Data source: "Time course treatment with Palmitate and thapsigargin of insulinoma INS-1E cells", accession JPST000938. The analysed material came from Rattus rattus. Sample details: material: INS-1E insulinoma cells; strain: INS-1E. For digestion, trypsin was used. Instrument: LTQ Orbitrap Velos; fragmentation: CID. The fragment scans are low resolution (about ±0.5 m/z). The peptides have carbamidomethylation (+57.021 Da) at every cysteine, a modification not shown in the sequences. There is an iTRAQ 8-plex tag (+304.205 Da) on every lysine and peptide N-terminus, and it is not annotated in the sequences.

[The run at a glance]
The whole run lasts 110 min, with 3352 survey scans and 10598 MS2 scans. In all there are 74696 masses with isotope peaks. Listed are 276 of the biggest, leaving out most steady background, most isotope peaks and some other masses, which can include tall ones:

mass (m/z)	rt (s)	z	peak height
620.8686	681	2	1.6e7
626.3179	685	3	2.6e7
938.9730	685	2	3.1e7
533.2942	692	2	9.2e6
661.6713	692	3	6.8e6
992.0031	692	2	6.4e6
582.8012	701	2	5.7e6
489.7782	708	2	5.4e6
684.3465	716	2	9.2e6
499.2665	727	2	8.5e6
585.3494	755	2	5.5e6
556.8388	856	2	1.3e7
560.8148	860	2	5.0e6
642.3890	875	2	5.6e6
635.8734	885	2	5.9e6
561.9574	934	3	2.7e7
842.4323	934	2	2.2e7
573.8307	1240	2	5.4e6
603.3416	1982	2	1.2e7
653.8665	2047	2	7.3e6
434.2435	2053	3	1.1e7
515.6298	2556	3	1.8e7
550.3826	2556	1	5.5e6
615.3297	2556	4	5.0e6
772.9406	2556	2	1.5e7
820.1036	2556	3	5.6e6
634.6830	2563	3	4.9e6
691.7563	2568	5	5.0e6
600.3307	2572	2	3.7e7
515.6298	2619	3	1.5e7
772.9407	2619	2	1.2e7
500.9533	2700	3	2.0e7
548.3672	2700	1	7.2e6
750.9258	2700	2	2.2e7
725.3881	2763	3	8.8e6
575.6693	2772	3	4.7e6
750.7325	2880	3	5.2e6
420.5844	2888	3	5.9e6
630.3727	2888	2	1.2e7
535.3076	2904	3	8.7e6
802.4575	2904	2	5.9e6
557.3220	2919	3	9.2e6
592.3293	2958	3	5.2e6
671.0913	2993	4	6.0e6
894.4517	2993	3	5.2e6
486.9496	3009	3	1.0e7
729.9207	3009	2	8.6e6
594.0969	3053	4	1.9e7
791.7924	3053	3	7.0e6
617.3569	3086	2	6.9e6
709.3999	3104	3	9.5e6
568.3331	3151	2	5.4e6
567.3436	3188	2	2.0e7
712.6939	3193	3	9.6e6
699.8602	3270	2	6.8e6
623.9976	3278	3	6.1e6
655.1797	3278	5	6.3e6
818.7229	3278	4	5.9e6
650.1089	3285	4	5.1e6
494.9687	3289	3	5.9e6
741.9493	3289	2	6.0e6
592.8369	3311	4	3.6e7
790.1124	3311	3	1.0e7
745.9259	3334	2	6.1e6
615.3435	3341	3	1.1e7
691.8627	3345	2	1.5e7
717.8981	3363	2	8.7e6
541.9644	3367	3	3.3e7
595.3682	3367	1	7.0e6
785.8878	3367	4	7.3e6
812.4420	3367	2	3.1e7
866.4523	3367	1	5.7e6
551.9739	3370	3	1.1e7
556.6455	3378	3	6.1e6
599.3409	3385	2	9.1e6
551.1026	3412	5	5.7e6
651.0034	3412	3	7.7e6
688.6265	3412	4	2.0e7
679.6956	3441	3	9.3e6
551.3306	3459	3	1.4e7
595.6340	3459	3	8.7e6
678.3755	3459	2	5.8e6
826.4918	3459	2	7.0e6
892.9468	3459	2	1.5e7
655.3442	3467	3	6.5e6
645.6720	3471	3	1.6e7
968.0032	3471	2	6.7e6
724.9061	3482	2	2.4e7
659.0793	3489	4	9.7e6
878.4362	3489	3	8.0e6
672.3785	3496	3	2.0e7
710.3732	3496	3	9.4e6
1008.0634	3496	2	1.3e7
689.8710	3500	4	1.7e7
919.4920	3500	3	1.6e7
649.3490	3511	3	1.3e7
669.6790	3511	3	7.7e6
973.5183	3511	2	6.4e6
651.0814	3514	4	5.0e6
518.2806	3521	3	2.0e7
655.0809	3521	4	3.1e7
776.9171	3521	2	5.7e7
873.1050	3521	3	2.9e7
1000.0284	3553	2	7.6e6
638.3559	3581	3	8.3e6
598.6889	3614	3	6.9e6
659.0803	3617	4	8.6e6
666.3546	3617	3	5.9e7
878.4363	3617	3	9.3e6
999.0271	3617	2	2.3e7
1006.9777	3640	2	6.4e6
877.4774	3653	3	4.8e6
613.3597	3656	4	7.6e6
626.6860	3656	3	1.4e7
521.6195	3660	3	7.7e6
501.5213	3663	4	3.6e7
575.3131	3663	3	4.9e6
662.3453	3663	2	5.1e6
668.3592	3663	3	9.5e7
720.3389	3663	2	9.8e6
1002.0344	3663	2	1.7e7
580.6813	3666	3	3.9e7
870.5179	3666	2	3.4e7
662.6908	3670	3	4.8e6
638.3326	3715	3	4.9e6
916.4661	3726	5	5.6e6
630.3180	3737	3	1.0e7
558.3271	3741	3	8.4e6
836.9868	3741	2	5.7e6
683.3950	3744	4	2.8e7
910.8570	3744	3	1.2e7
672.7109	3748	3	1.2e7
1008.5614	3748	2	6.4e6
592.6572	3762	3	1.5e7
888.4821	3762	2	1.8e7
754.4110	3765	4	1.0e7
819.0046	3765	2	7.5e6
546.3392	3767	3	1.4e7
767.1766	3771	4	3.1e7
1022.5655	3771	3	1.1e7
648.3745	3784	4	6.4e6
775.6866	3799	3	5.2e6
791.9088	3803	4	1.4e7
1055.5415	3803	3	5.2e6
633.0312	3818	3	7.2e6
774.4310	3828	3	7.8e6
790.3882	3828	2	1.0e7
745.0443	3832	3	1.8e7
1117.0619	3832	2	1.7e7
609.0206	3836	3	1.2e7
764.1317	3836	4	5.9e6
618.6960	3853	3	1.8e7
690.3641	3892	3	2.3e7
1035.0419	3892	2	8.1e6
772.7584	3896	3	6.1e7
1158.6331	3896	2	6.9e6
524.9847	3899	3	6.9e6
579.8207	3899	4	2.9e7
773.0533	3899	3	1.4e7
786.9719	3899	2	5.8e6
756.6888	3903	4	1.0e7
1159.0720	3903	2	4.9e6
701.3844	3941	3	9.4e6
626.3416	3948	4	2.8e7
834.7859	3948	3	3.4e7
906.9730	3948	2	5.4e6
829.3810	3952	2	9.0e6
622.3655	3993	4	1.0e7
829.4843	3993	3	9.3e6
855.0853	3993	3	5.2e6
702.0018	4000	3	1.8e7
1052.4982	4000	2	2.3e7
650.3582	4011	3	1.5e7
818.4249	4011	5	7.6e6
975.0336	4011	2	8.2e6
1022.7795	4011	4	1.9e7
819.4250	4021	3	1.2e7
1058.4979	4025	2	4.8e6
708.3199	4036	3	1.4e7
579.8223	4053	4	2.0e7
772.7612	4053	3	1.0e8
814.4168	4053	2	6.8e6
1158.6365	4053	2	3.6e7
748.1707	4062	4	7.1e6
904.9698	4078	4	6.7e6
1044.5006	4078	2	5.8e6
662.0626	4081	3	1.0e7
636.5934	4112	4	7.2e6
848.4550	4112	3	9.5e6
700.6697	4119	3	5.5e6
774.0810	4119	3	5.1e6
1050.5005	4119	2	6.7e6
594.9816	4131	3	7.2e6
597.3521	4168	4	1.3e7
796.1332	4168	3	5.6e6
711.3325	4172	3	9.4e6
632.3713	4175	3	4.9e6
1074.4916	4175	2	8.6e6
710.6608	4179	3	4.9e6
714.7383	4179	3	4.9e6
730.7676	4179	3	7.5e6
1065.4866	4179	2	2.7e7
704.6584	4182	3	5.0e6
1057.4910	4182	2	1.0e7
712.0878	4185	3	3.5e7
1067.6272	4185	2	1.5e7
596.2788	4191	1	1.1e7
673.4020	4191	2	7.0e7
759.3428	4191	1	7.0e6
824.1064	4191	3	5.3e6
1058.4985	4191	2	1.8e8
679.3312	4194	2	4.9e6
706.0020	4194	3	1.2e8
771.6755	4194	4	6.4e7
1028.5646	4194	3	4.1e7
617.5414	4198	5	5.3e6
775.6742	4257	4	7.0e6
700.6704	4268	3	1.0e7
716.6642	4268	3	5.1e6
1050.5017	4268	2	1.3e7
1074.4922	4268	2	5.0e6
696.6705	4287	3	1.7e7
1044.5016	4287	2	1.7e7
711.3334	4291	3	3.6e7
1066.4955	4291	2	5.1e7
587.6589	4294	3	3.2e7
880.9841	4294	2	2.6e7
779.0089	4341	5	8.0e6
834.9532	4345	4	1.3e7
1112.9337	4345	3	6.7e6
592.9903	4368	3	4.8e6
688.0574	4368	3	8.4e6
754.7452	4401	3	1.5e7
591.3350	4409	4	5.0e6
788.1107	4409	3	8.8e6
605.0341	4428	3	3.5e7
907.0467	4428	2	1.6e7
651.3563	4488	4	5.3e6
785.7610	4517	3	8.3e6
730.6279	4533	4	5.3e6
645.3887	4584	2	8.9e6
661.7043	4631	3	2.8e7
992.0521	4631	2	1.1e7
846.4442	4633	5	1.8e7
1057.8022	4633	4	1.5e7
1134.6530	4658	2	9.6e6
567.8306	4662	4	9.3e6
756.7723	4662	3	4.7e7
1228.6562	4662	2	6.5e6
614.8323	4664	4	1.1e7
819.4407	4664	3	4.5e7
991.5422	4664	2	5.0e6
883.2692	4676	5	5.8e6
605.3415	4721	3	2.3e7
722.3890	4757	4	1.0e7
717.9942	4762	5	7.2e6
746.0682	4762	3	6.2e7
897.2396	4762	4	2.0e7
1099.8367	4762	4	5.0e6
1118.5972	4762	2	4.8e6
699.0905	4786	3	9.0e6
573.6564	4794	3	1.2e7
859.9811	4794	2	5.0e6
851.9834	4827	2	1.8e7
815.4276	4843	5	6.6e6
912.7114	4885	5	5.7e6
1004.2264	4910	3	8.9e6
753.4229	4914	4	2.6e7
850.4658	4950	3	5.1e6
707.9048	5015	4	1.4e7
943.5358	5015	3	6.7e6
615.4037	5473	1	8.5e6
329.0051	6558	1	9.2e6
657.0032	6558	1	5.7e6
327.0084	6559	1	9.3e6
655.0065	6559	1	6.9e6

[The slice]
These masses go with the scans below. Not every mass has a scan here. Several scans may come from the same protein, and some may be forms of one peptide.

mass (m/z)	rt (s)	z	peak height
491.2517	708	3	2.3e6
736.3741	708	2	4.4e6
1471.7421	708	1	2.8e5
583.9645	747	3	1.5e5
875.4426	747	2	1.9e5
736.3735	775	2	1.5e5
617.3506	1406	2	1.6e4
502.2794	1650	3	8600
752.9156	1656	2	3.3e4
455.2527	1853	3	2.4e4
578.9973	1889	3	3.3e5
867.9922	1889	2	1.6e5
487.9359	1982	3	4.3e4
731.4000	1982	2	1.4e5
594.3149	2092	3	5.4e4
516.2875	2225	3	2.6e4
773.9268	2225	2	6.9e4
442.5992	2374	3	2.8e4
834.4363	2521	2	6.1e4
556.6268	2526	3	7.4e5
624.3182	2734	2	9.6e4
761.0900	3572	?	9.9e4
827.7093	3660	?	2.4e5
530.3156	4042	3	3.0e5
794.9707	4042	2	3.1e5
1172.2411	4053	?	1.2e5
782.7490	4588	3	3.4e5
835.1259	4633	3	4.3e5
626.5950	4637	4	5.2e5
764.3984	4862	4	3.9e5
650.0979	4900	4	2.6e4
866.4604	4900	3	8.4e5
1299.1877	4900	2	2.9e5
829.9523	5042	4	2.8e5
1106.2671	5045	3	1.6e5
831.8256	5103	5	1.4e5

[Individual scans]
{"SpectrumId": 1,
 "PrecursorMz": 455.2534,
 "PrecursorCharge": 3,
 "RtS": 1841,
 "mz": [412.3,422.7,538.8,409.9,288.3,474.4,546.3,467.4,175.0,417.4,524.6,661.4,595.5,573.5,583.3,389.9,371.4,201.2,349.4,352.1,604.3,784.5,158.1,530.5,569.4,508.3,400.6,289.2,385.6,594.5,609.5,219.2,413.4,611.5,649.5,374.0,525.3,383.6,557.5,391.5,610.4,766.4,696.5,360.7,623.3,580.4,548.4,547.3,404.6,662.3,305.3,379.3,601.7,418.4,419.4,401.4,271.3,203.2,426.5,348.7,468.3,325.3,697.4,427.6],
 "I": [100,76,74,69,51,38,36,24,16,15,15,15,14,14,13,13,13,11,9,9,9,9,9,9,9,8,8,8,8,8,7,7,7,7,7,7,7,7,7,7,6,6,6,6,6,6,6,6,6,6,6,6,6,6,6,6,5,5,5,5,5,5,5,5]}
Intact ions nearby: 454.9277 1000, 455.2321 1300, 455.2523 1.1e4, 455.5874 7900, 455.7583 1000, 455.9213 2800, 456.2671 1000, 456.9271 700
Possible sequences:
  ERLDEELR | 99%
Source protein: Presequence translocase associated motor 16 (Pam16, A0A8I5ZMD9, Rattus norvegicus)
Identified fragments:
y1-NH3: 158.1
y1: 175.0
y2: 288.3
b4²⁺: 409.9
y3: 417.4
y3 M+1: 418.4
b5²⁺: 474.4
b6²⁺: 538.8
y4: 546.3
y4 M+1: 547.3
b2-NH3: 573.5
b7²⁺: 595.5
y5: 661.4
y5 M+1: 662.3

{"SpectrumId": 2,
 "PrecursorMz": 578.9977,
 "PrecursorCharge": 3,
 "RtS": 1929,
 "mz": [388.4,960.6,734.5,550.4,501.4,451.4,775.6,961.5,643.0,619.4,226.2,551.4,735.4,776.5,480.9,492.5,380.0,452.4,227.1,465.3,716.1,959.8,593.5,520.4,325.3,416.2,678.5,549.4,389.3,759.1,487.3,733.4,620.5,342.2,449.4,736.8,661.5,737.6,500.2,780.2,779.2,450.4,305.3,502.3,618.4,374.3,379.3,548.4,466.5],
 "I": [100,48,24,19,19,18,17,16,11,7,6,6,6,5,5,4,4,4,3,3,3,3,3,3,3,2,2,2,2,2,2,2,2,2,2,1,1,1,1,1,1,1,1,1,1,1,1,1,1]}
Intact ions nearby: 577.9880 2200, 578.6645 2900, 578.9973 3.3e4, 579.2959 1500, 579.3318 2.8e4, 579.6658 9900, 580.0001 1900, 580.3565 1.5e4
Possible sequences:
  GSAVDPEPQVK | 99%
Source protein: Heterochromatin protein 1-binding protein 3 (Hp1bp3, Q6P747, Rattus norvegicus)
Identified fragments:
y1²⁺: 226.2
y4²⁺: 388.4
y1: 451.4
y1 M+1: 452.4
b7²⁺: 480.9
y6²⁺: 501.4
b3: 520.4
y2: 550.4
y2 M+1: 551.4
b9²⁺: 593.5
b4: 619.4
b4 M+1: 620.5
b10²⁺: 643.0
b5: 734.5
b5 M+1: 735.4
y4: 775.6
y4 M+1: 776.5
b7: 960.6
b7 M+1: 961.5

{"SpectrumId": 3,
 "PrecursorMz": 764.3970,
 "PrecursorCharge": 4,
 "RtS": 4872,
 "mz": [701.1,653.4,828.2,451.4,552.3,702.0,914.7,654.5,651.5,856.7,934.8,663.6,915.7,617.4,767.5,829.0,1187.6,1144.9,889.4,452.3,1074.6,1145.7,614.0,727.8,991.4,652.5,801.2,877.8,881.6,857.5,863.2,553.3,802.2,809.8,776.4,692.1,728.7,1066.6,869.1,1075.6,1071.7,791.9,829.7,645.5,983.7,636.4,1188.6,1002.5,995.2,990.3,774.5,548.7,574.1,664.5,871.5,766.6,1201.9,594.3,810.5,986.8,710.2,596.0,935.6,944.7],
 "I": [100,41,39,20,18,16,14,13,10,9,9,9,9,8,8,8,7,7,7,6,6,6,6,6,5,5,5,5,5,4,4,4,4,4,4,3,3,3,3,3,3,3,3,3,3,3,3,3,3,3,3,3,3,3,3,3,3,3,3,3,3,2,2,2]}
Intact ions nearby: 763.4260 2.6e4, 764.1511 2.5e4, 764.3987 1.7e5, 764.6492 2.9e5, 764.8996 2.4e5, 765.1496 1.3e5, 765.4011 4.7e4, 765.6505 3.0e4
Possible sequences:
  M[Oxidation]TTLFCINVLSEVCGQDITTK | 99%
Source protein: Protein phosphatase 2 scaffold subunit A alpha (Ppp2r1a, A0ABK0M661, Rattus norvegicus)
Identified fragments:
y1: 451.4
y2: 552.3
b8²⁺: 651.5
y3: 653.4
y3 M+1: 654.5
y9²⁺: 663.6
b9²⁺: 701.1
y4: 766.6
b4: 767.5
y12²⁺: 828.2
b12-H2O²⁺: 856.7
y5: 881.6
y14²⁺: 934.8
y7: 1066.6
b6: 1074.6
b6 M+1: 1075.6
b7: 1187.6
b7 M+1: 1188.6

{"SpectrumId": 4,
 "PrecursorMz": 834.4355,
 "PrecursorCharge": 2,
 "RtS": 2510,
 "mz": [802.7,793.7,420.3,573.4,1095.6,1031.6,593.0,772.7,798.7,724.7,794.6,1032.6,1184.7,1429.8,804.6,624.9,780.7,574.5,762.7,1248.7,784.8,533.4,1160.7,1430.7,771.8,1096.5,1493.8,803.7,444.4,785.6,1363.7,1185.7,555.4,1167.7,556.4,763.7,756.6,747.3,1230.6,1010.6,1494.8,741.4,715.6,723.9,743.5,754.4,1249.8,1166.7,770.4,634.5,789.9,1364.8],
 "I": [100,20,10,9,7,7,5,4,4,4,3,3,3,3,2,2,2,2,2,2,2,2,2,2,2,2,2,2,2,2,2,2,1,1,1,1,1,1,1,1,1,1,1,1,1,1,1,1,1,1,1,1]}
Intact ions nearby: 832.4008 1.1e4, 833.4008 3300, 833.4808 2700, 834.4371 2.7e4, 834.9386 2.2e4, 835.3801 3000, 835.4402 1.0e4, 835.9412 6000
Possible sequences:
  DLTQM[Oxidation]ADELRR | 90%
Source protein: N-terminal amino-acid N(alpha)-acetyltransferase NatA (Naa10, D3ZUQ2, Rattus norvegicus)
Identified fragments:
b1: 420.3
y3: 444.4
b2: 533.4
y4: 573.4
y4 M+1: 574.5
y10²⁺: 624.9
b4: 762.7
b7: 1095.6
b7 M+1: 1096.5
y10: 1248.7
y10 M+1: 1249.8
b10: 1493.8
b10 M+1: 1494.8

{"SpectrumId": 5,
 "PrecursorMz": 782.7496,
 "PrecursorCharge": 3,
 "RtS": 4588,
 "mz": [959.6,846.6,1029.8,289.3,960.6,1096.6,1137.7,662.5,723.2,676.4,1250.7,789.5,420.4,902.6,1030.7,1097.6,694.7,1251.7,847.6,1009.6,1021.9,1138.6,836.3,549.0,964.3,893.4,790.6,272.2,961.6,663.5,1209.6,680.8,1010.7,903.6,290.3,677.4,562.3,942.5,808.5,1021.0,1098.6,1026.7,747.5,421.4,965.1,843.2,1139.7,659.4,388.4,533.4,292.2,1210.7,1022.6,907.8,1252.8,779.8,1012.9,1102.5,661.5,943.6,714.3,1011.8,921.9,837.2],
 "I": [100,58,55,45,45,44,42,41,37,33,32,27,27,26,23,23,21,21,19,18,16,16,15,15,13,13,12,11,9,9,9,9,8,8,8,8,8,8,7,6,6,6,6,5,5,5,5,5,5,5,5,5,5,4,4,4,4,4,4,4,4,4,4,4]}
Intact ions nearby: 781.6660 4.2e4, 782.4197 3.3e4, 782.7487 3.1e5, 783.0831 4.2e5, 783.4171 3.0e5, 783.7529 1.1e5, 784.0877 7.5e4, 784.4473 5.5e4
Possible sequences:
  DLELAYQLHGLLNTGDNR | 99%
Source protein: Small ribosomal subunit protein mS39 (Ptcd3, A0A8I6ANU2, Rattus norvegicus)
Identified fragments:
y2-NH3: 272.2
y2: 289.3
b1: 420.4
b1 M+1: 421.4
b2: 533.4
y10²⁺: 549.0
y5: 562.3
y6-NH3: 659.4
b3: 662.5
b3 M+1: 663.5
y6: 676.4
y6 M+1: 677.4
b9²⁺: 694.7
b10²⁺: 723.2
a4: 747.5
b11²⁺: 779.8
y7: 789.5
y7 M+1: 790.6
b12²⁺: 836.3
y15²⁺: 843.2
b5: 846.6
b5 M+1: 847.6
b13²⁺: 893.4
y8: 902.6
y8 M+1: 903.6
y16²⁺: 907.8
y9-NH3: 942.5
y9: 959.6
y9 M+1: 960.6
y17²⁺: 964.3
b6: 1009.6
b6 M+1: 1010.7
b16²⁺: 1029.8
y10: 1096.6
y10 M+1: 1097.6
b7: 1137.7
b7 M+1: 1138.6
y11: 1209.6
y11 M+1: 1210.7
b8: 1250.7
b8 M+1: 1251.7

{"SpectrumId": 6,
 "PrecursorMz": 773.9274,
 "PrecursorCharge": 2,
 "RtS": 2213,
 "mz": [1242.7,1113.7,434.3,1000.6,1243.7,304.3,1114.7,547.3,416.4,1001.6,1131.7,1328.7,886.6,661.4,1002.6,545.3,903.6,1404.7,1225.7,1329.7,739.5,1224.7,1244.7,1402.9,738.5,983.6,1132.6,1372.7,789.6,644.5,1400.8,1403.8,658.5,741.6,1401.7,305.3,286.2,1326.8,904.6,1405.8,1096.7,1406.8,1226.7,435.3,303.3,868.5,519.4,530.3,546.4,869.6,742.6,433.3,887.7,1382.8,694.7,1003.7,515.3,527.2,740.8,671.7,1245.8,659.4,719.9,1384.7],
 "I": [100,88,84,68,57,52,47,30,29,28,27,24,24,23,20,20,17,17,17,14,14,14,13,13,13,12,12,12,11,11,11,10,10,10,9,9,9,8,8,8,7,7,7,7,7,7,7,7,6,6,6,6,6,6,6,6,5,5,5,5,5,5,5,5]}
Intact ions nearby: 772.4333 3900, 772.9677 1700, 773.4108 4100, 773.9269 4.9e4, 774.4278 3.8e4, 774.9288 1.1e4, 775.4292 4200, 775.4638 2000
Possible sequences:
  EINQNVEIQR | 99%
Source protein: Bicaudal D homolog 2 (Drosophila) (Bicd2, Q496Z1, Rattus norvegicus)
Identified fragments:
y2-NH3: 286.2
y2: 303.3
y3: 416.4
b1: 434.3
b1 M+1: 435.3
a2: 519.4
y4: 545.3
y4 M+1: 546.4
b2: 547.3
y5: 644.5
b3: 661.4
b4: 789.6
y7-H2O: 868.5
y7: 886.6
y7 M+1: 887.7
b5: 903.6
b5 M+1: 904.6
y8-NH3: 983.6
y8: 1000.6
y8 M+1: 1001.6
b6: 1002.6
b6 M+1: 1003.7
y9-NH3: 1096.7
y9: 1113.7
y9 M+1: 1114.7
b7: 1131.7
b7 M+1: 1132.6
b9: 1372.7

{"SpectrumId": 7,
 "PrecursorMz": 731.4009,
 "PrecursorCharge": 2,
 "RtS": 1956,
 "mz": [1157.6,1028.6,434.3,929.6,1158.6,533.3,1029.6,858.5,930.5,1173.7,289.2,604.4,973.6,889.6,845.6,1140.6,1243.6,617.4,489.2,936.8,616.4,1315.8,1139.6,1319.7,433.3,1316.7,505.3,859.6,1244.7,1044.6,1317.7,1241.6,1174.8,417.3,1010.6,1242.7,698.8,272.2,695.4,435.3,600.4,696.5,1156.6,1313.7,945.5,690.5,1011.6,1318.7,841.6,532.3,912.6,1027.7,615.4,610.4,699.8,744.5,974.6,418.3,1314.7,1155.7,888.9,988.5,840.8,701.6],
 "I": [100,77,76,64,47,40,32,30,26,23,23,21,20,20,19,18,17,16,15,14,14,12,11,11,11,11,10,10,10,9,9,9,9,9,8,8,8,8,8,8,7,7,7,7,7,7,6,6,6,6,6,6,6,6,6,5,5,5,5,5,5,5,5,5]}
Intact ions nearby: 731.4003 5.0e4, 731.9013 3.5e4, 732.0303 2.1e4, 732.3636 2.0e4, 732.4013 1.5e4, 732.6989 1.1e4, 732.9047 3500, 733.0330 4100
Possible sequences:
  EVAQLQAENR | 99%
Source protein: threonine--tRNA ligase (Tars3, A0A8I6AAW1, Rattus norvegicus)
Identified fragments:
y2-NH3: 272.2
y2: 289.2
b1: 434.3
b1 M+1: 435.3
y4: 489.2
a2: 505.3
b2: 533.3
y5-NH3: 600.4
b3: 604.4
y5: 617.4
y7-NH3: 841.6
b5: 845.6
y7: 858.5
y7 M+1: 859.6
y8-NH3: 912.6
y8: 929.6
y8 M+1: 930.5
b6: 973.6
b6 M+1: 974.6
y9-H2O: 1010.6
b7-NH3: 1027.7
y9: 1028.6
y9 M+1: 1029.6
b7: 1044.6
b8-H2O: 1155.7
b8-NH3: 1156.6
b8: 1173.7
b8 M+1: 1174.8

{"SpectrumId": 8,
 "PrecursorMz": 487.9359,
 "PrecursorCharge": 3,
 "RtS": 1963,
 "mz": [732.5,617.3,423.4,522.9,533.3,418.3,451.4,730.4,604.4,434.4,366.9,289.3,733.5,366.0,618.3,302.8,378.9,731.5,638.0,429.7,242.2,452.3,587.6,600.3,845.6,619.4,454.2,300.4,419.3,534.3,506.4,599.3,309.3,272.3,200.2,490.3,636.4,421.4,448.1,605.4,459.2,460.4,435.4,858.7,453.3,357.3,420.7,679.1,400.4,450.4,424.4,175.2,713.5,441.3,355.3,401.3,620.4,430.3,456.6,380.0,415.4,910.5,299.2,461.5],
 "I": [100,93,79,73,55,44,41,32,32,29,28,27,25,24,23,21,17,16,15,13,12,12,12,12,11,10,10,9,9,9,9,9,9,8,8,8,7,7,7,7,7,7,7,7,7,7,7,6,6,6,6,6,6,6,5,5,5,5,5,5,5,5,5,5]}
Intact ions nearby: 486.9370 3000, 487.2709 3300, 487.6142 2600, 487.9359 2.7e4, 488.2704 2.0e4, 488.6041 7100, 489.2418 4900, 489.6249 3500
The same neutral mass as scan 7, at another charge and at about the same time. Shared peaks include that scan's b1, b2, b3, b5, y2 and y5.
Possible sequences:
  EVAQLQAENR | 99%
Source protein: threonine--tRNA ligase (Tars3, A0A8I6AAW1, Rattus norvegicus)
Identified fragments:
y1: 175.2
y2-NH3: 272.3
y2: 289.3
y5-H2O²⁺: 300.4
b3²⁺: 302.8
y5²⁺: 309.3
y6²⁺: 366.0
b4²⁺: 366.9
y3: 418.3
y3 M+1: 419.3
b5²⁺: 423.4
y7²⁺: 429.7
b1: 434.4
b1 M+1: 435.4
b7²⁺: 522.9
b2: 533.3
b2 M+1: 534.3
b8²⁺: 587.6
y5-H2O: 599.3
y5-NH3: 600.3
b3: 604.4
b3 M+1: 605.4
y5: 617.3
y5 M+1: 618.3
y6: 730.4
y6 M+1: 731.5
b4: 732.5
b4 M+1: 733.5
b5: 845.6

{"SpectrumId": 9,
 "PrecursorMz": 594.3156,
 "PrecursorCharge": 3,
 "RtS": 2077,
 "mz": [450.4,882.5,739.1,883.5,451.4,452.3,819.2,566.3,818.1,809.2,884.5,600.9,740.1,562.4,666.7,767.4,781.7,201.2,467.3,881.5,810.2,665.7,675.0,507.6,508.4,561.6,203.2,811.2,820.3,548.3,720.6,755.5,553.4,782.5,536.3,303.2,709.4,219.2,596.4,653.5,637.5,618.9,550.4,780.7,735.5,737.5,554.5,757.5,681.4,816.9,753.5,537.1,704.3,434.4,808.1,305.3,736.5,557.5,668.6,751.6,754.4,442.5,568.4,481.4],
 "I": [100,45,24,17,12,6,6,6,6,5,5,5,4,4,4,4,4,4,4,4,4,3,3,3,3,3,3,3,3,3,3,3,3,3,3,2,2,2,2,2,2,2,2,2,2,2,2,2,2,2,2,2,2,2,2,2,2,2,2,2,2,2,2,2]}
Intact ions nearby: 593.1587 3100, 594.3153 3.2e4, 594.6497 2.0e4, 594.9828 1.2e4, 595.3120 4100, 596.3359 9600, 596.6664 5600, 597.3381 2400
Possible sequences:
  FEGEDYREK | 99%
Source protein: SWI/SNF related, matrix associated, actin dependent regulator of chromatin, subfamily a, member 5 (Smarca5, A0A8I5ZQQ5, Rattus norvegicus)
Identified fragments:
y4²⁺: 450.4
a2: 553.4
y2-H2O: 562.4
y7²⁺: 600.9
b4: 767.4
b5: 882.5
b5 M+1: 883.5

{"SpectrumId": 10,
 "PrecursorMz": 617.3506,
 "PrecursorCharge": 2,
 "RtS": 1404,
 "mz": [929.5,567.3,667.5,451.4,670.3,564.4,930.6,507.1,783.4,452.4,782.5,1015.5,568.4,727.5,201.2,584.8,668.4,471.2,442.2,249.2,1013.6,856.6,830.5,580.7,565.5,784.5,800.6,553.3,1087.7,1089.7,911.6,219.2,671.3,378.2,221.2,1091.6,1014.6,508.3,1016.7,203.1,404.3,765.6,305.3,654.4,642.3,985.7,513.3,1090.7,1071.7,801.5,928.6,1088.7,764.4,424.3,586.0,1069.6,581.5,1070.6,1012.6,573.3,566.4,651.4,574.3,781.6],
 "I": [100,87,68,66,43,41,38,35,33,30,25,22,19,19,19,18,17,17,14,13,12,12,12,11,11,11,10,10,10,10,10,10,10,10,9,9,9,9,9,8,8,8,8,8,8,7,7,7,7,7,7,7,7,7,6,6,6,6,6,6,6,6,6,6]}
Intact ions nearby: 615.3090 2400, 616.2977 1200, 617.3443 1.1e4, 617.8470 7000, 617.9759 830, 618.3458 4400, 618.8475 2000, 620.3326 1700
Possible sequences: unidentified

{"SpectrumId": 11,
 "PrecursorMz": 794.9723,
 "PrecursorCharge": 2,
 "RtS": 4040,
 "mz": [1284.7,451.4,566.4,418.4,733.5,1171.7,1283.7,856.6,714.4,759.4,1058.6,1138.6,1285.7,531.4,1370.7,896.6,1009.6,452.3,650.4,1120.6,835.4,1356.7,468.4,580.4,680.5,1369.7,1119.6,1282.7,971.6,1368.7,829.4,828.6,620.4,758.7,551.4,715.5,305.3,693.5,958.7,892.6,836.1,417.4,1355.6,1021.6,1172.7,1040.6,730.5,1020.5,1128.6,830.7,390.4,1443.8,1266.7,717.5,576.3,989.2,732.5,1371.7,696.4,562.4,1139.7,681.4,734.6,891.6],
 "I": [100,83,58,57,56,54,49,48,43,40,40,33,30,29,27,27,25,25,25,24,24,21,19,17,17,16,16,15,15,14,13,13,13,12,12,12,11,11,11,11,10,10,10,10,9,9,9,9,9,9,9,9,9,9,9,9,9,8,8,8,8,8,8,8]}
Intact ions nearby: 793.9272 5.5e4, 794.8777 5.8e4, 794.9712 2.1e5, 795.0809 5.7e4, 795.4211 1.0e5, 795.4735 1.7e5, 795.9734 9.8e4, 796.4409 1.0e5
Possible sequences:
  LLSDYIEK | 99%
Source protein: CCM2 scaffold protein (Ccm2, A0A8I5ZT10, Rattus norvegicus)
Identified fragments:
a1: 390.4
b1: 418.4
y1: 451.4
y1 M+1: 452.3
b2: 531.4
y2-H2O: 562.4
y2: 580.4
y3: 693.5
b4: 733.5
b4 M+1: 734.6
y4: 856.6
b5: 896.6
y5: 971.6
b6: 1009.6
y6-H2O: 1040.6
y6: 1058.6
b7-H2O: 1120.6
b7: 1138.6
b7 M+1: 1139.7
y7: 1171.7
y7 M+1: 1172.7

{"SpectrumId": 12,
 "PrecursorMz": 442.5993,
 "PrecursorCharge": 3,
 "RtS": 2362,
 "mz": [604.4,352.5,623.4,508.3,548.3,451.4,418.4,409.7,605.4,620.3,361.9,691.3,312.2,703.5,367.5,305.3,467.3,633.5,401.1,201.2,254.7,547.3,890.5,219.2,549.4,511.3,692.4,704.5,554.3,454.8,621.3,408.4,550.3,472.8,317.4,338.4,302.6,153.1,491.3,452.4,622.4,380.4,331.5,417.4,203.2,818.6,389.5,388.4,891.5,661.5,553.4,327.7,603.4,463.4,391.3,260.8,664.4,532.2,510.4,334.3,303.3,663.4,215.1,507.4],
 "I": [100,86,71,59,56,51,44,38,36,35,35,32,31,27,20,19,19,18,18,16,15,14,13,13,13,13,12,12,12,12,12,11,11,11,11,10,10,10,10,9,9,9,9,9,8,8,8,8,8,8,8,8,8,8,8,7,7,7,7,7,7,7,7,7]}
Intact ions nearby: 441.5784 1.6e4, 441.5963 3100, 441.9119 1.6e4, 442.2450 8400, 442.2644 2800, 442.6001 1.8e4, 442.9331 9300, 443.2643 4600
Possible sequences:
  IGEVDGK | 50%
  LGEVDGK | 50%
The sequence fits with Ile and with Leu.
Source protein: Dedicator of cytokinesis protein 4 (Dock4, A0A8I5ZNR8, Rattus norvegicus)
Identified fragments (top candidate):
y2²⁺: 254.7
y3²⁺: 312.2
b4²⁺: 352.5
y4²⁺: 361.9
b5²⁺: 409.7
y5-H2O²⁺: 417.4
b1: 418.4
y1: 451.4
y1 M+1: 452.4
y6²⁺: 454.8
y2: 508.3
b3: 604.4
b3 M+1: 605.4
y3: 623.4
b4: 703.5
b4 M+1: 704.5
b5: 818.6
y6-H2O: 890.5
y6-H2O M+1: 891.5

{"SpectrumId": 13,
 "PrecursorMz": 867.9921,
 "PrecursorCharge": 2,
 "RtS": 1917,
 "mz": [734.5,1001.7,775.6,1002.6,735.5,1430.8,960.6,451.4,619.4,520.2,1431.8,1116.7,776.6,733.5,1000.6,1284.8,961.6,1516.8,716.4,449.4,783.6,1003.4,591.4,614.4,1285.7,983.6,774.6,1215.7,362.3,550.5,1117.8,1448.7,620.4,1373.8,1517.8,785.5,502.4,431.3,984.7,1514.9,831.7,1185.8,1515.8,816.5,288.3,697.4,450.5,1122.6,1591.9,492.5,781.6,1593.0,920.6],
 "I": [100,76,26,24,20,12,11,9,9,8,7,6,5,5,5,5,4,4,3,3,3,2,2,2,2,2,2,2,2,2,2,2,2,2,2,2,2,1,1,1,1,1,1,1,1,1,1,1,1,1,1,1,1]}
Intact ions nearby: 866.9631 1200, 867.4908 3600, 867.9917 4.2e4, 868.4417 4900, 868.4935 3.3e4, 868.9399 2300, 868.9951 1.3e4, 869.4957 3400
The same neutral mass as scan 2, at another charge and at about the same time. Shared peaks include scan 2's b4, b5, b7, y1, y2 and y4.
Possible sequences:
  GSAVDPEPQVK | 99%
Source protein: Heterochromatin protein 1-binding protein 3 (Hp1bp3, Q6P747, Rattus norvegicus)
Identified fragments:
b1: 362.3
b2-H2O: 431.3
b2: 449.4
b2 M+1: 450.5
y1: 451.4
b3-H2O: 502.4
y2: 550.5
a4: 591.4
b4: 619.4
b4 M+1: 620.4
b5-H2O: 716.4
b5: 734.5
b5 M+1: 735.5
y4: 775.6
y4 M+1: 776.6
b7: 960.6
b7 M+1: 961.6
y6-H2O: 983.6
y6: 1001.7
y6 M+1: 1002.6
y7: 1116.7
y7 M+1: 1117.8
y8: 1215.7
b10: 1284.8
b10 M+1: 1285.7

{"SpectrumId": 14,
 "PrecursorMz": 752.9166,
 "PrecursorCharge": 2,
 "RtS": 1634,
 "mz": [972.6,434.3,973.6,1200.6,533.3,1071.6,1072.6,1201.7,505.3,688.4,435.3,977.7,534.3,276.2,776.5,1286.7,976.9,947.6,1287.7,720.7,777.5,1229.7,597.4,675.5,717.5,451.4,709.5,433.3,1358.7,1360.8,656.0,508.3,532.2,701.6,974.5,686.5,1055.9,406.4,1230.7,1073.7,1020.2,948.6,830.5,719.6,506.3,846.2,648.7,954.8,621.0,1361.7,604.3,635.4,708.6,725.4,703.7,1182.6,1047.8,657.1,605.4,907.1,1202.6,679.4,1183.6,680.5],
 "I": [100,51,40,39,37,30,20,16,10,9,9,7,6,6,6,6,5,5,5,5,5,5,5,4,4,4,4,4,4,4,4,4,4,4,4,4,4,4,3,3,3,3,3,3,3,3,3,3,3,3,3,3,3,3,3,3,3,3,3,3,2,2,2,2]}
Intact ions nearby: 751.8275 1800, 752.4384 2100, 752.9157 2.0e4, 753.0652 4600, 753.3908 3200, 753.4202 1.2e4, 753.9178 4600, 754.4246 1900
Possible sequences:
  EVPVTAAQETR | 99%
Source protein: SUMO specific peptidase 1 (Senp1, A0A0G2K1R8, Rattus norvegicus)
Identified fragments:
y2: 276.2
a1: 406.4
b1: 434.3
b1 M+1: 435.3
a2: 505.3
y4: 533.3
y4 M+1: 534.3
y5: 604.3
y6: 675.5
a4: 701.6
y7: 776.5
b5: 830.5
y9: 972.6
y9 M+1: 973.6
y10: 1071.6
y10 M+1: 1072.6
b9: 1229.7
b9 M+1: 1230.7

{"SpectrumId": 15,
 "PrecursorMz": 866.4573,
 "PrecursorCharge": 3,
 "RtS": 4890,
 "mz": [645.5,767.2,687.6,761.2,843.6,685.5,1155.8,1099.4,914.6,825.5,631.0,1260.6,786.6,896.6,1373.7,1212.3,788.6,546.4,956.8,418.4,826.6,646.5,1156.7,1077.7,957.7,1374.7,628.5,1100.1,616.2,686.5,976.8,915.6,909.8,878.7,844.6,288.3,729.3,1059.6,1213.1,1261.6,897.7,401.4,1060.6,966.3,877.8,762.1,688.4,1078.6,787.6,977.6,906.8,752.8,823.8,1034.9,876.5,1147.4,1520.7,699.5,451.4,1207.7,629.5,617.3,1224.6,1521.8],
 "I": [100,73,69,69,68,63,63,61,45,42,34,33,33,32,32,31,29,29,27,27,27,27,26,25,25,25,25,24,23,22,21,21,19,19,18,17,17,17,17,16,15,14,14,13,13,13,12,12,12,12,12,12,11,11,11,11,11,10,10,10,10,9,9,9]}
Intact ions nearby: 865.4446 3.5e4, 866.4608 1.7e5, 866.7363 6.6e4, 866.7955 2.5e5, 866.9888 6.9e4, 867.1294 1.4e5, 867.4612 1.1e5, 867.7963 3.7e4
Possible sequences:
  IQVPNCDEIFYAGTGNLLLR | 99%
Source protein: Coatomer subunit alpha (Copa, G3V6T1, Rattus norvegicus)
Identified fragments:
y2: 288.3
y3: 401.4
b1: 418.4
b2: 546.4
y5: 628.5
y5 M+1: 629.5
b8²⁺: 631.0
b3: 645.5
b3 M+1: 646.5
y6: 685.5
y6 M+1: 686.5
b9²⁺: 687.6
b10²⁺: 761.2
y7: 786.6
y7 M+1: 787.6
y8-H2O: 825.5
y8: 843.6
y8 M+1: 844.6
y9-H2O: 896.6
y9-H2O M+1: 897.7
b13²⁺: 906.8
y9: 914.6
y9 M+1: 915.6
b15-H2O²⁺ or y17²⁺: 976.8
y10: 1077.7
y10 M+1: 1078.6
b17²⁺: 1099.4
b18²⁺: 1155.8
y11-NH3: 1207.7
b19²⁺: 1212.3
y11: 1224.6
b8: 1260.6
b8 M+1: 1261.6
b9: 1373.7
b9 M+1: 1374.7

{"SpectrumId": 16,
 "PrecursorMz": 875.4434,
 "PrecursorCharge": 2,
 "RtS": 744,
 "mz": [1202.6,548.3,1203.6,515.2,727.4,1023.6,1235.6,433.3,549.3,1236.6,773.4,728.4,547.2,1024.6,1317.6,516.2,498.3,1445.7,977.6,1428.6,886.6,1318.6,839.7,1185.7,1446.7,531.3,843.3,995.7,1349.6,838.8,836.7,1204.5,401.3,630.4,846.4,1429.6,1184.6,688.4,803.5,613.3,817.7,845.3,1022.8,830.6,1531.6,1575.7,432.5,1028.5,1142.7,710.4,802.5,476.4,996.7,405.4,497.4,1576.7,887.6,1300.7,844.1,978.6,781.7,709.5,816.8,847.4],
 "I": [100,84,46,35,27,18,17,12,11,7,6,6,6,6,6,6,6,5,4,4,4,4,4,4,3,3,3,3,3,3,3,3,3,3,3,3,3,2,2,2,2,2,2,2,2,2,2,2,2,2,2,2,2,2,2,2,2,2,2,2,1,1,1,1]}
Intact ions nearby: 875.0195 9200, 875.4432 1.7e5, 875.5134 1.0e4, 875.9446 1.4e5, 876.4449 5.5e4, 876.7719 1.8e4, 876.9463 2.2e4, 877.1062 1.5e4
Possible sequences:
  QDPQLHPDNPER | 99%
Source protein: Large ribosomal subunit protein bL28m (Mrpl28, A0A8I6AFT9, Rattus norvegicus)
Identified fragments:
y3: 401.3
b1: 433.3
y4-NH3: 498.3
y4: 515.2
y4 M+1: 516.2
b2-NH3: 531.3
b2: 548.3
b2 M+1: 549.3
y5-NH3: 613.3
y5: 630.4
y6: 727.4
y6 M+1: 728.4
b4: 773.4
y7-H2O: 846.4
b5: 886.6
b5 M+1: 887.6
y8: 977.6
y8 M+1: 978.6
b6: 1023.6
b6 M+1: 1024.6
y10-H2O: 1184.6
y10-NH3: 1185.7
y10: 1202.6
y10 M+1: 1203.6
b8: 1235.6
b8 M+1: 1236.6
y11: 1317.6
y11 M+1: 1318.6
b9: 1349.6
b11: 1575.7
b11 M+1: 1576.7

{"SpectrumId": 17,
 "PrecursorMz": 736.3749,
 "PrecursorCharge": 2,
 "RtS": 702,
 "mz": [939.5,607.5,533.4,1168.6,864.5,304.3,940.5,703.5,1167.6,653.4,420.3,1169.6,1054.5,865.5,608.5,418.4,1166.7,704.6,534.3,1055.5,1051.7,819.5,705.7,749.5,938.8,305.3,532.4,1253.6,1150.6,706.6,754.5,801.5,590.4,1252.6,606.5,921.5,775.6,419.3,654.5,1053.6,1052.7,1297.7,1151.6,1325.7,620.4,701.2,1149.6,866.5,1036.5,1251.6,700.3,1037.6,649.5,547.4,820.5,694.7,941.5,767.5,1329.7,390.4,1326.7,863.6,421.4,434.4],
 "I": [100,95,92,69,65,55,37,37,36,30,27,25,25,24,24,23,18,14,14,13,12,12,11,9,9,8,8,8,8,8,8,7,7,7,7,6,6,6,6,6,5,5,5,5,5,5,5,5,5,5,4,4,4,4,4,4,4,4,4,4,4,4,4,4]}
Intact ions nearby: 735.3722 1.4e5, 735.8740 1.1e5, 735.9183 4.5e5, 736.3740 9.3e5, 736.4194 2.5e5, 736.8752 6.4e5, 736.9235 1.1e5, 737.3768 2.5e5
Possible sequences:
  LDGQTPHDER | 99%
Source protein: SWI/SNF related, matrix associated, actin dependent regulator of chromatin, subfamily a, member 5 (Smarca5, A0A8I5ZQQ5, Rattus norvegicus)
Identified fragments:
y2: 304.3
a1: 390.4
b1: 418.4
b2: 533.4
b2 M+1: 534.3
b3: 590.4
y5: 653.4
y5 M+1: 654.5
y6: 754.5
b5-H2O: 801.5
b5: 819.5
b5 M+1: 820.5
y8-H2O: 921.5
y8: 939.5
y8 M+1: 940.5
b7: 1053.6
y9: 1054.5
y9 M+1: 1055.5
b8-H2O: 1150.6
b8: 1168.6
b8 M+1: 1169.6
b9: 1297.7

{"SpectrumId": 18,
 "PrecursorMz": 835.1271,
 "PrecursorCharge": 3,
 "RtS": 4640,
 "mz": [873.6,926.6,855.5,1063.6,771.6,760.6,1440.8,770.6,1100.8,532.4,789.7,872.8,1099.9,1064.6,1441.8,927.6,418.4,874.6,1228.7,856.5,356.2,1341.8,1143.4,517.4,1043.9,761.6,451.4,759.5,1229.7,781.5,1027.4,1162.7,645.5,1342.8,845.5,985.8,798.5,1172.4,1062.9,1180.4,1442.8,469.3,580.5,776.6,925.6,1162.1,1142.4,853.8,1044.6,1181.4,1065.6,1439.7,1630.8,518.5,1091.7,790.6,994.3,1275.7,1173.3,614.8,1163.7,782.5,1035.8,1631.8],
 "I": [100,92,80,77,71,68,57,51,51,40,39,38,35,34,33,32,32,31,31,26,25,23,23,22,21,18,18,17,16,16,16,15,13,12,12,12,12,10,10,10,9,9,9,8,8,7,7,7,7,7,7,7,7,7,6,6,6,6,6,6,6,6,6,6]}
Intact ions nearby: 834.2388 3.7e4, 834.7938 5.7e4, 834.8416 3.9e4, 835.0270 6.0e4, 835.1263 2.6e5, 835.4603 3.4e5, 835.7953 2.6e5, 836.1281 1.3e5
Possible sequences:
  LVQDLPEELVHAGW[Dioxidation]EK | 90%
Source protein: mRNA (2'-O-methyladenosine-N(6)-)-methyltransferase (Pcif1, A6JXC6, Rattus norvegicus)
Identified fragments:
b1: 418.4
y1: 451.4
y9³⁺: 469.3
b2: 517.4
b2 M+1: 518.5
y6²⁺: 532.4
y2: 580.5
b3: 645.5
b4: 760.6
b4 M+1: 761.6
y3-NH3: 781.5
y3-NH3 M+1: 782.5
b11²⁺: 789.7
y3: 798.5
b13²⁺: 853.8
y4: 855.5
y4 M+1: 856.5
y12²⁺: 872.8
b5: 873.6
b5 M+1: 874.6
y5: 926.6
y5 M+1: 927.6
y14²⁺: 994.3
b15²⁺: 1027.4
y15²⁺: 1043.9
y6: 1063.6
y6 M+1: 1064.6
y7: 1162.7
y7 M+1: 1163.7
b8: 1228.7
b8 M+1: 1229.7
y8: 1275.7
b9: 1341.8
b9 M+1: 1342.8
b10: 1440.8
b10 M+1: 1441.8
y11: 1630.8
y11 M+1: 1631.8

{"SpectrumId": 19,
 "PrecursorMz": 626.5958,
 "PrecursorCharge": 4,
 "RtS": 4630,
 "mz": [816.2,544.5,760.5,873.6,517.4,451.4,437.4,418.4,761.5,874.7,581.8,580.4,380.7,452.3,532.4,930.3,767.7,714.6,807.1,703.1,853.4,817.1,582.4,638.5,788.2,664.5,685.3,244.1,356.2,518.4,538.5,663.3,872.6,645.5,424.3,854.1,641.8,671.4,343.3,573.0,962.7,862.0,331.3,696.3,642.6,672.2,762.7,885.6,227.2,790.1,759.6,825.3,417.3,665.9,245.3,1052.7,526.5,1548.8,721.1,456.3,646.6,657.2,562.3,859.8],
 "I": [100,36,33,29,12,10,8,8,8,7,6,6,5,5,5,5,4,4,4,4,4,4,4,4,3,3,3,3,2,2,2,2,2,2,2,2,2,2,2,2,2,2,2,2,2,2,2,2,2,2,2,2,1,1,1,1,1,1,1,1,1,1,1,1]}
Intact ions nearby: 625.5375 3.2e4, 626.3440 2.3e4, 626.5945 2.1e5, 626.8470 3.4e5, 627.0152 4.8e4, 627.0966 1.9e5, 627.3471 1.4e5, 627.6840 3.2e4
Same neutral mass as scan 18, in a different charge state and at about the same time. Recurring here: that scan's b3, b4, b5, b13²⁺, y1, y2, y6²⁺ and y12²⁺.
Possible sequences:
  LVQDLPEELVHAGW[Dioxidation]EK | 90%
Source protein: mRNA (2'-O-methyladenosine-N(6)-)-methyltransferase (Pcif1, A6JXC6, Rattus norvegicus)
Identified fragments:
b4²⁺: 380.7
b1: 418.4
b5²⁺: 437.4
y1: 451.4
b2: 517.4
b2 M+1: 518.4
y6²⁺: 532.4
y11³⁺: 544.5
y2: 580.4
y8²⁺: 638.5
b3: 645.5
y9²⁺: 703.1
b4: 760.5
b4 M+1: 761.5
y10²⁺: 767.7
y11-H2O²⁺: 807.1
y11²⁺: 816.2
b13²⁺: 853.4
y12²⁺: 872.6
b5: 873.6
b5 M+1: 874.7
y13²⁺: 930.3

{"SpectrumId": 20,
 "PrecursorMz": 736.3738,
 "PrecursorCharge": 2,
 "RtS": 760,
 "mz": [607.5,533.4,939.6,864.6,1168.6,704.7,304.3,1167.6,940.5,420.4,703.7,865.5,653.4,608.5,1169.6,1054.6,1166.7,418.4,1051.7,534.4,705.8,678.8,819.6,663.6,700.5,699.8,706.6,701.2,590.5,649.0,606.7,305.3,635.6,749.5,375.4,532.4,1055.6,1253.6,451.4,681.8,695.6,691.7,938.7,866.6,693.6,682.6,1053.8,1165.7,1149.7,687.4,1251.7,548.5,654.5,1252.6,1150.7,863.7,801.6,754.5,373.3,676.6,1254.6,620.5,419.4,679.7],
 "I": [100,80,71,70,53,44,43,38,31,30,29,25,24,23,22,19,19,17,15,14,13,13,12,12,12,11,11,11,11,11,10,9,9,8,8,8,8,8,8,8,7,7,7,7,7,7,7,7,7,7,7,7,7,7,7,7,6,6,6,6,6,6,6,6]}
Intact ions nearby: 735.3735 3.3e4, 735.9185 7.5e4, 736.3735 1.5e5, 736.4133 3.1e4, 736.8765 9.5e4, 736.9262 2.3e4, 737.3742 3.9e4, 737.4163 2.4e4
Same precursor as scan 17. Shared peaks include scan 17's b5, b7, b8, y2, y5, y6, y8 and y9.
Possible sequences:
  LDGQTPHDER | 99%
Source protein: SWI/SNF related, matrix associated, actin dependent regulator of chromatin, subfamily a, member 5 (Smarca5, A0A8I5ZQQ5, Rattus norvegicus)
Identified fragments:
y2: 304.3
b1: 418.4
b2: 533.4
b2 M+1: 534.4
b3: 590.5
y5: 653.4
y5 M+1: 654.5
b4-H2O: 700.5
y6: 754.5
b5-H2O: 801.6
b5: 819.6
y8: 939.6
y8 M+1: 940.5
b7: 1053.8
y9: 1054.6
y9 M+1: 1055.6
b8: 1168.6
b8 M+1: 1169.6

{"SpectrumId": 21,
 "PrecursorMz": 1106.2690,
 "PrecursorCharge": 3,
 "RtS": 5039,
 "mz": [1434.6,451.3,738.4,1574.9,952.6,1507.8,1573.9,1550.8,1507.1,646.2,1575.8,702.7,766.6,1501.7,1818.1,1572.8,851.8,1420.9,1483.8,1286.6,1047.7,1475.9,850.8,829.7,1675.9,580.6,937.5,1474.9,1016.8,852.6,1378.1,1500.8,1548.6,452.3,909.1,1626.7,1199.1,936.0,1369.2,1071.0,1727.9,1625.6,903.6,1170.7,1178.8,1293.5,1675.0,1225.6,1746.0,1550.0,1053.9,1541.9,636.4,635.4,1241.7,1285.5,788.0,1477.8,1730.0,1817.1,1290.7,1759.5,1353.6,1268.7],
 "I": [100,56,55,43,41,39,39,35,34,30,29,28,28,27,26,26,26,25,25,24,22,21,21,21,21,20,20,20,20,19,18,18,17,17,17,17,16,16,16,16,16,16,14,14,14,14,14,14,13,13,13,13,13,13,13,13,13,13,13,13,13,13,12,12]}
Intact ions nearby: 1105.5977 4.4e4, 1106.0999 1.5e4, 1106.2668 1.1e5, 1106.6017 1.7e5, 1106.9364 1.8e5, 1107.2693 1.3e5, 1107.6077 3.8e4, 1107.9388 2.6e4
Possible sequences:
  FISNPNSIILAVTAANTDM[Oxidation]ATSEALK | 99%
Source protein: Dynamin-1-like protein (Dnm1l, O35303, Rattus norvegicus)
Identified fragments:
y1: 451.3
y3: 635.4
a4 or b11²⁺: 738.4
b4: 766.6
y5: 851.8
b15²⁺: 909.1
y6: 952.6
b17²⁺: 1016.8
b7-NH3: 1047.7
y18²⁺: 1071.0
y8 or y20²⁺: 1170.7
y9: 1285.5
b9: 1290.7
b11: 1474.9
b11 M+1: 1475.9
y11-NH3: 1483.8
y11: 1500.8
b12: 1573.9
b12 M+1: 1574.9
b13: 1675.0
b14: 1746.0
b15: 1817.1

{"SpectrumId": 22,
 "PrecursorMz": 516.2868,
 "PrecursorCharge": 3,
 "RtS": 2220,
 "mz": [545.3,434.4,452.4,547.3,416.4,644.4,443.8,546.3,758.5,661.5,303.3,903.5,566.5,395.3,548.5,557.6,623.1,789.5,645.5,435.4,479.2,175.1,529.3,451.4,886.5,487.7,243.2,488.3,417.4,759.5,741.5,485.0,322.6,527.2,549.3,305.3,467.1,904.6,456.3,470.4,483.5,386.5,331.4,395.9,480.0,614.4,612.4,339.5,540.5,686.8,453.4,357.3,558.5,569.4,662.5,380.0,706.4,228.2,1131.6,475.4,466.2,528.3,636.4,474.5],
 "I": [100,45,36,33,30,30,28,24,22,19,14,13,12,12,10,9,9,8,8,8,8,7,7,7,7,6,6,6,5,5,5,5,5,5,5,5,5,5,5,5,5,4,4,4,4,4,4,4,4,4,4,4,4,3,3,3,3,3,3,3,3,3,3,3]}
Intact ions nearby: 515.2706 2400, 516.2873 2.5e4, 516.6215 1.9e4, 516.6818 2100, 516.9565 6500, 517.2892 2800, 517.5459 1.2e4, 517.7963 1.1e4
The same neutral mass as scan 6, at another charge and at about the same time. The peaks in common include scan 6's b4, b5, b7, y2, y3, y4, y5 and y7.
Possible sequences:
  EINQNVEIQR | 99%
Source protein: Bicaudal D homolog 2 (Drosophila) (Bicd2, Q496Z1, Rattus norvegicus)
Identified fragments:
y1: 175.1
y2: 303.3
y6²⁺: 380.0
b4²⁺: 395.3
y3: 416.4
y3 M+1: 417.4
b1: 434.4
b1 M+1: 435.4
y7²⁺: 443.8
b5²⁺: 452.4
y4: 545.3
y4 M+1: 546.3
b2: 547.3
b2 M+1: 548.5
y9²⁺ or b7-H2O²⁺: 557.6
b7²⁺: 566.5
b8²⁺: 623.1
y5: 644.4
y5 M+1: 645.5
b3: 661.5
b3 M+1: 662.5
y6-NH3: 741.5
y6: 758.5
y6 M+1: 759.5
b4: 789.5
y7: 886.5
b5: 903.5
b5 M+1: 904.6
b7: 1131.6

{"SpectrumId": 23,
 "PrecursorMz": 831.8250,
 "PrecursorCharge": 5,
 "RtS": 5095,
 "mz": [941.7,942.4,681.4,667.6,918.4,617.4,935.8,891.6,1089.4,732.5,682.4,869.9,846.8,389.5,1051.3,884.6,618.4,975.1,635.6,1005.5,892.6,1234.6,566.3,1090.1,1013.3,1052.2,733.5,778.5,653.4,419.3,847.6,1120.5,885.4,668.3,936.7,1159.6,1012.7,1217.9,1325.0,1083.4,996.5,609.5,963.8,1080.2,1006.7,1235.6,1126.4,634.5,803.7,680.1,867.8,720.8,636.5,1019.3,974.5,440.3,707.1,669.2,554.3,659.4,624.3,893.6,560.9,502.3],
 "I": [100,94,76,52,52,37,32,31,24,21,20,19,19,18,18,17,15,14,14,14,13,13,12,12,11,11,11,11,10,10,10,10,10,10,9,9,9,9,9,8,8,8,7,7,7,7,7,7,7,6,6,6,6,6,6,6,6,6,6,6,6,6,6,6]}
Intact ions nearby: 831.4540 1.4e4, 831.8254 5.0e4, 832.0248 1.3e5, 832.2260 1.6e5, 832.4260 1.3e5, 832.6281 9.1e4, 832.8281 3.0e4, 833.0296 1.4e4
Possible sequences: no confident match

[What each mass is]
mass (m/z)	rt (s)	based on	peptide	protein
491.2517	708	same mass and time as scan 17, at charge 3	LDGQTPHDER	Smarca5
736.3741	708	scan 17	LDGQTPHDER	Smarca5
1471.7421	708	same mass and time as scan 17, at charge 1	LDGQTPHDER	Smarca5
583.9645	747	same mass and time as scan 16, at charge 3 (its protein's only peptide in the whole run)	QDPQLHPDNPER	Mrpl28 (rests on one peptide)
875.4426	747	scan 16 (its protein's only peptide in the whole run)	QDPQLHPDNPER	Mrpl28 (rests on one peptide)
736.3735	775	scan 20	LDGQTPHDER	Smarca5
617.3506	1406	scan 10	unknown	-
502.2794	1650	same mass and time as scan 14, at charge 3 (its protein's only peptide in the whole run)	EVPVTAAQETR	Senp1 (rests on one peptide)
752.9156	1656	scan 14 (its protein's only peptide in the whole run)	EVPVTAAQETR	Senp1 (rests on one peptide)
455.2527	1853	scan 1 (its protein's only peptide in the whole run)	ERLDEELR	Pam16 (rests on one peptide)
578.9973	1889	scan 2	GSAVDPEPQVK	Hp1bp3
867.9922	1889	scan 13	GSAVDPEPQVK	Hp1bp3
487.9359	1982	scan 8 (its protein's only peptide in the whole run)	EVAQLQAENR	Tars3 (rests on one peptide)
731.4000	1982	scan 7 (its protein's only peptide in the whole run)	EVAQLQAENR	Tars3 (rests on one peptide)
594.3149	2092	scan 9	FEGEDYREK	Smarca5
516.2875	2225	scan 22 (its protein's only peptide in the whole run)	EINQNVEIQR	Bicd2 (rests on one peptide)
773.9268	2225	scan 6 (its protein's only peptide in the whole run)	EINQNVEIQR	Bicd2 (rests on one peptide)
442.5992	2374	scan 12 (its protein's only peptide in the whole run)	IGEVDGK (I or L uncertain)	Dock4 (rests on one peptide)
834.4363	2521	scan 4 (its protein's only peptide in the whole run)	DLTQM[Oxidation]ADELRR	Naa10 (rests on one peptide)
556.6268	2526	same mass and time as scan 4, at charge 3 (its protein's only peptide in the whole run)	DLTQM[Oxidation]ADELRR	Naa10 (rests on one peptide)
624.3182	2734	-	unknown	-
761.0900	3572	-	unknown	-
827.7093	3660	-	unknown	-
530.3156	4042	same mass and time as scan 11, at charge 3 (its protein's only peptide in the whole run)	LLSDYIEK	Ccm2 (rests on one peptide)
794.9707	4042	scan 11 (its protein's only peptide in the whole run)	LLSDYIEK	Ccm2 (rests on one peptide)
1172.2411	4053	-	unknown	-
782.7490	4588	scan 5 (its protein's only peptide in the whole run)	DLELAYQLHGLLNTGDNR	Ptcd3 (rests on one peptide)
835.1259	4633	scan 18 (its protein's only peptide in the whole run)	LVQDLPEELVHAGW[Dioxidation]EK	Pcif1 (rests on one peptide)
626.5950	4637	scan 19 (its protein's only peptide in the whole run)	LVQDLPEELVHAGW[Dioxidation]EK	Pcif1 (rests on one peptide)
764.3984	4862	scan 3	M[Oxidation]TTLFCINVLSEVCGQDITTK	Ppp2r1a
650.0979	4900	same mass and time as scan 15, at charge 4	IQVPNCDEIFYAGTGNLLLR	Copa
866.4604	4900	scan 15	IQVPNCDEIFYAGTGNLLLR	Copa
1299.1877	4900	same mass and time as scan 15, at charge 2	IQVPNCDEIFYAGTGNLLLR	Copa
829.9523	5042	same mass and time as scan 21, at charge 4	FISNPNSIILAVTAANTDM[Oxidation]ATSEALK	Dnm1l
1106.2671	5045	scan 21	FISNPNSIILAVTAANTDM[Oxidation]ATSEALK	Dnm1l
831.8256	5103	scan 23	unknown	-

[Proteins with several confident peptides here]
- Scans 9, 17 and 20: 2 peptides of SWI/SNF related, matrix associated, actin dependent regulator of chromatin, subfamily a, member 5 (Smarca5, A0A8I5ZQQ5, Rattus norvegicus). These scans cover residues 528-537 and 713-721 of its 1051 residues.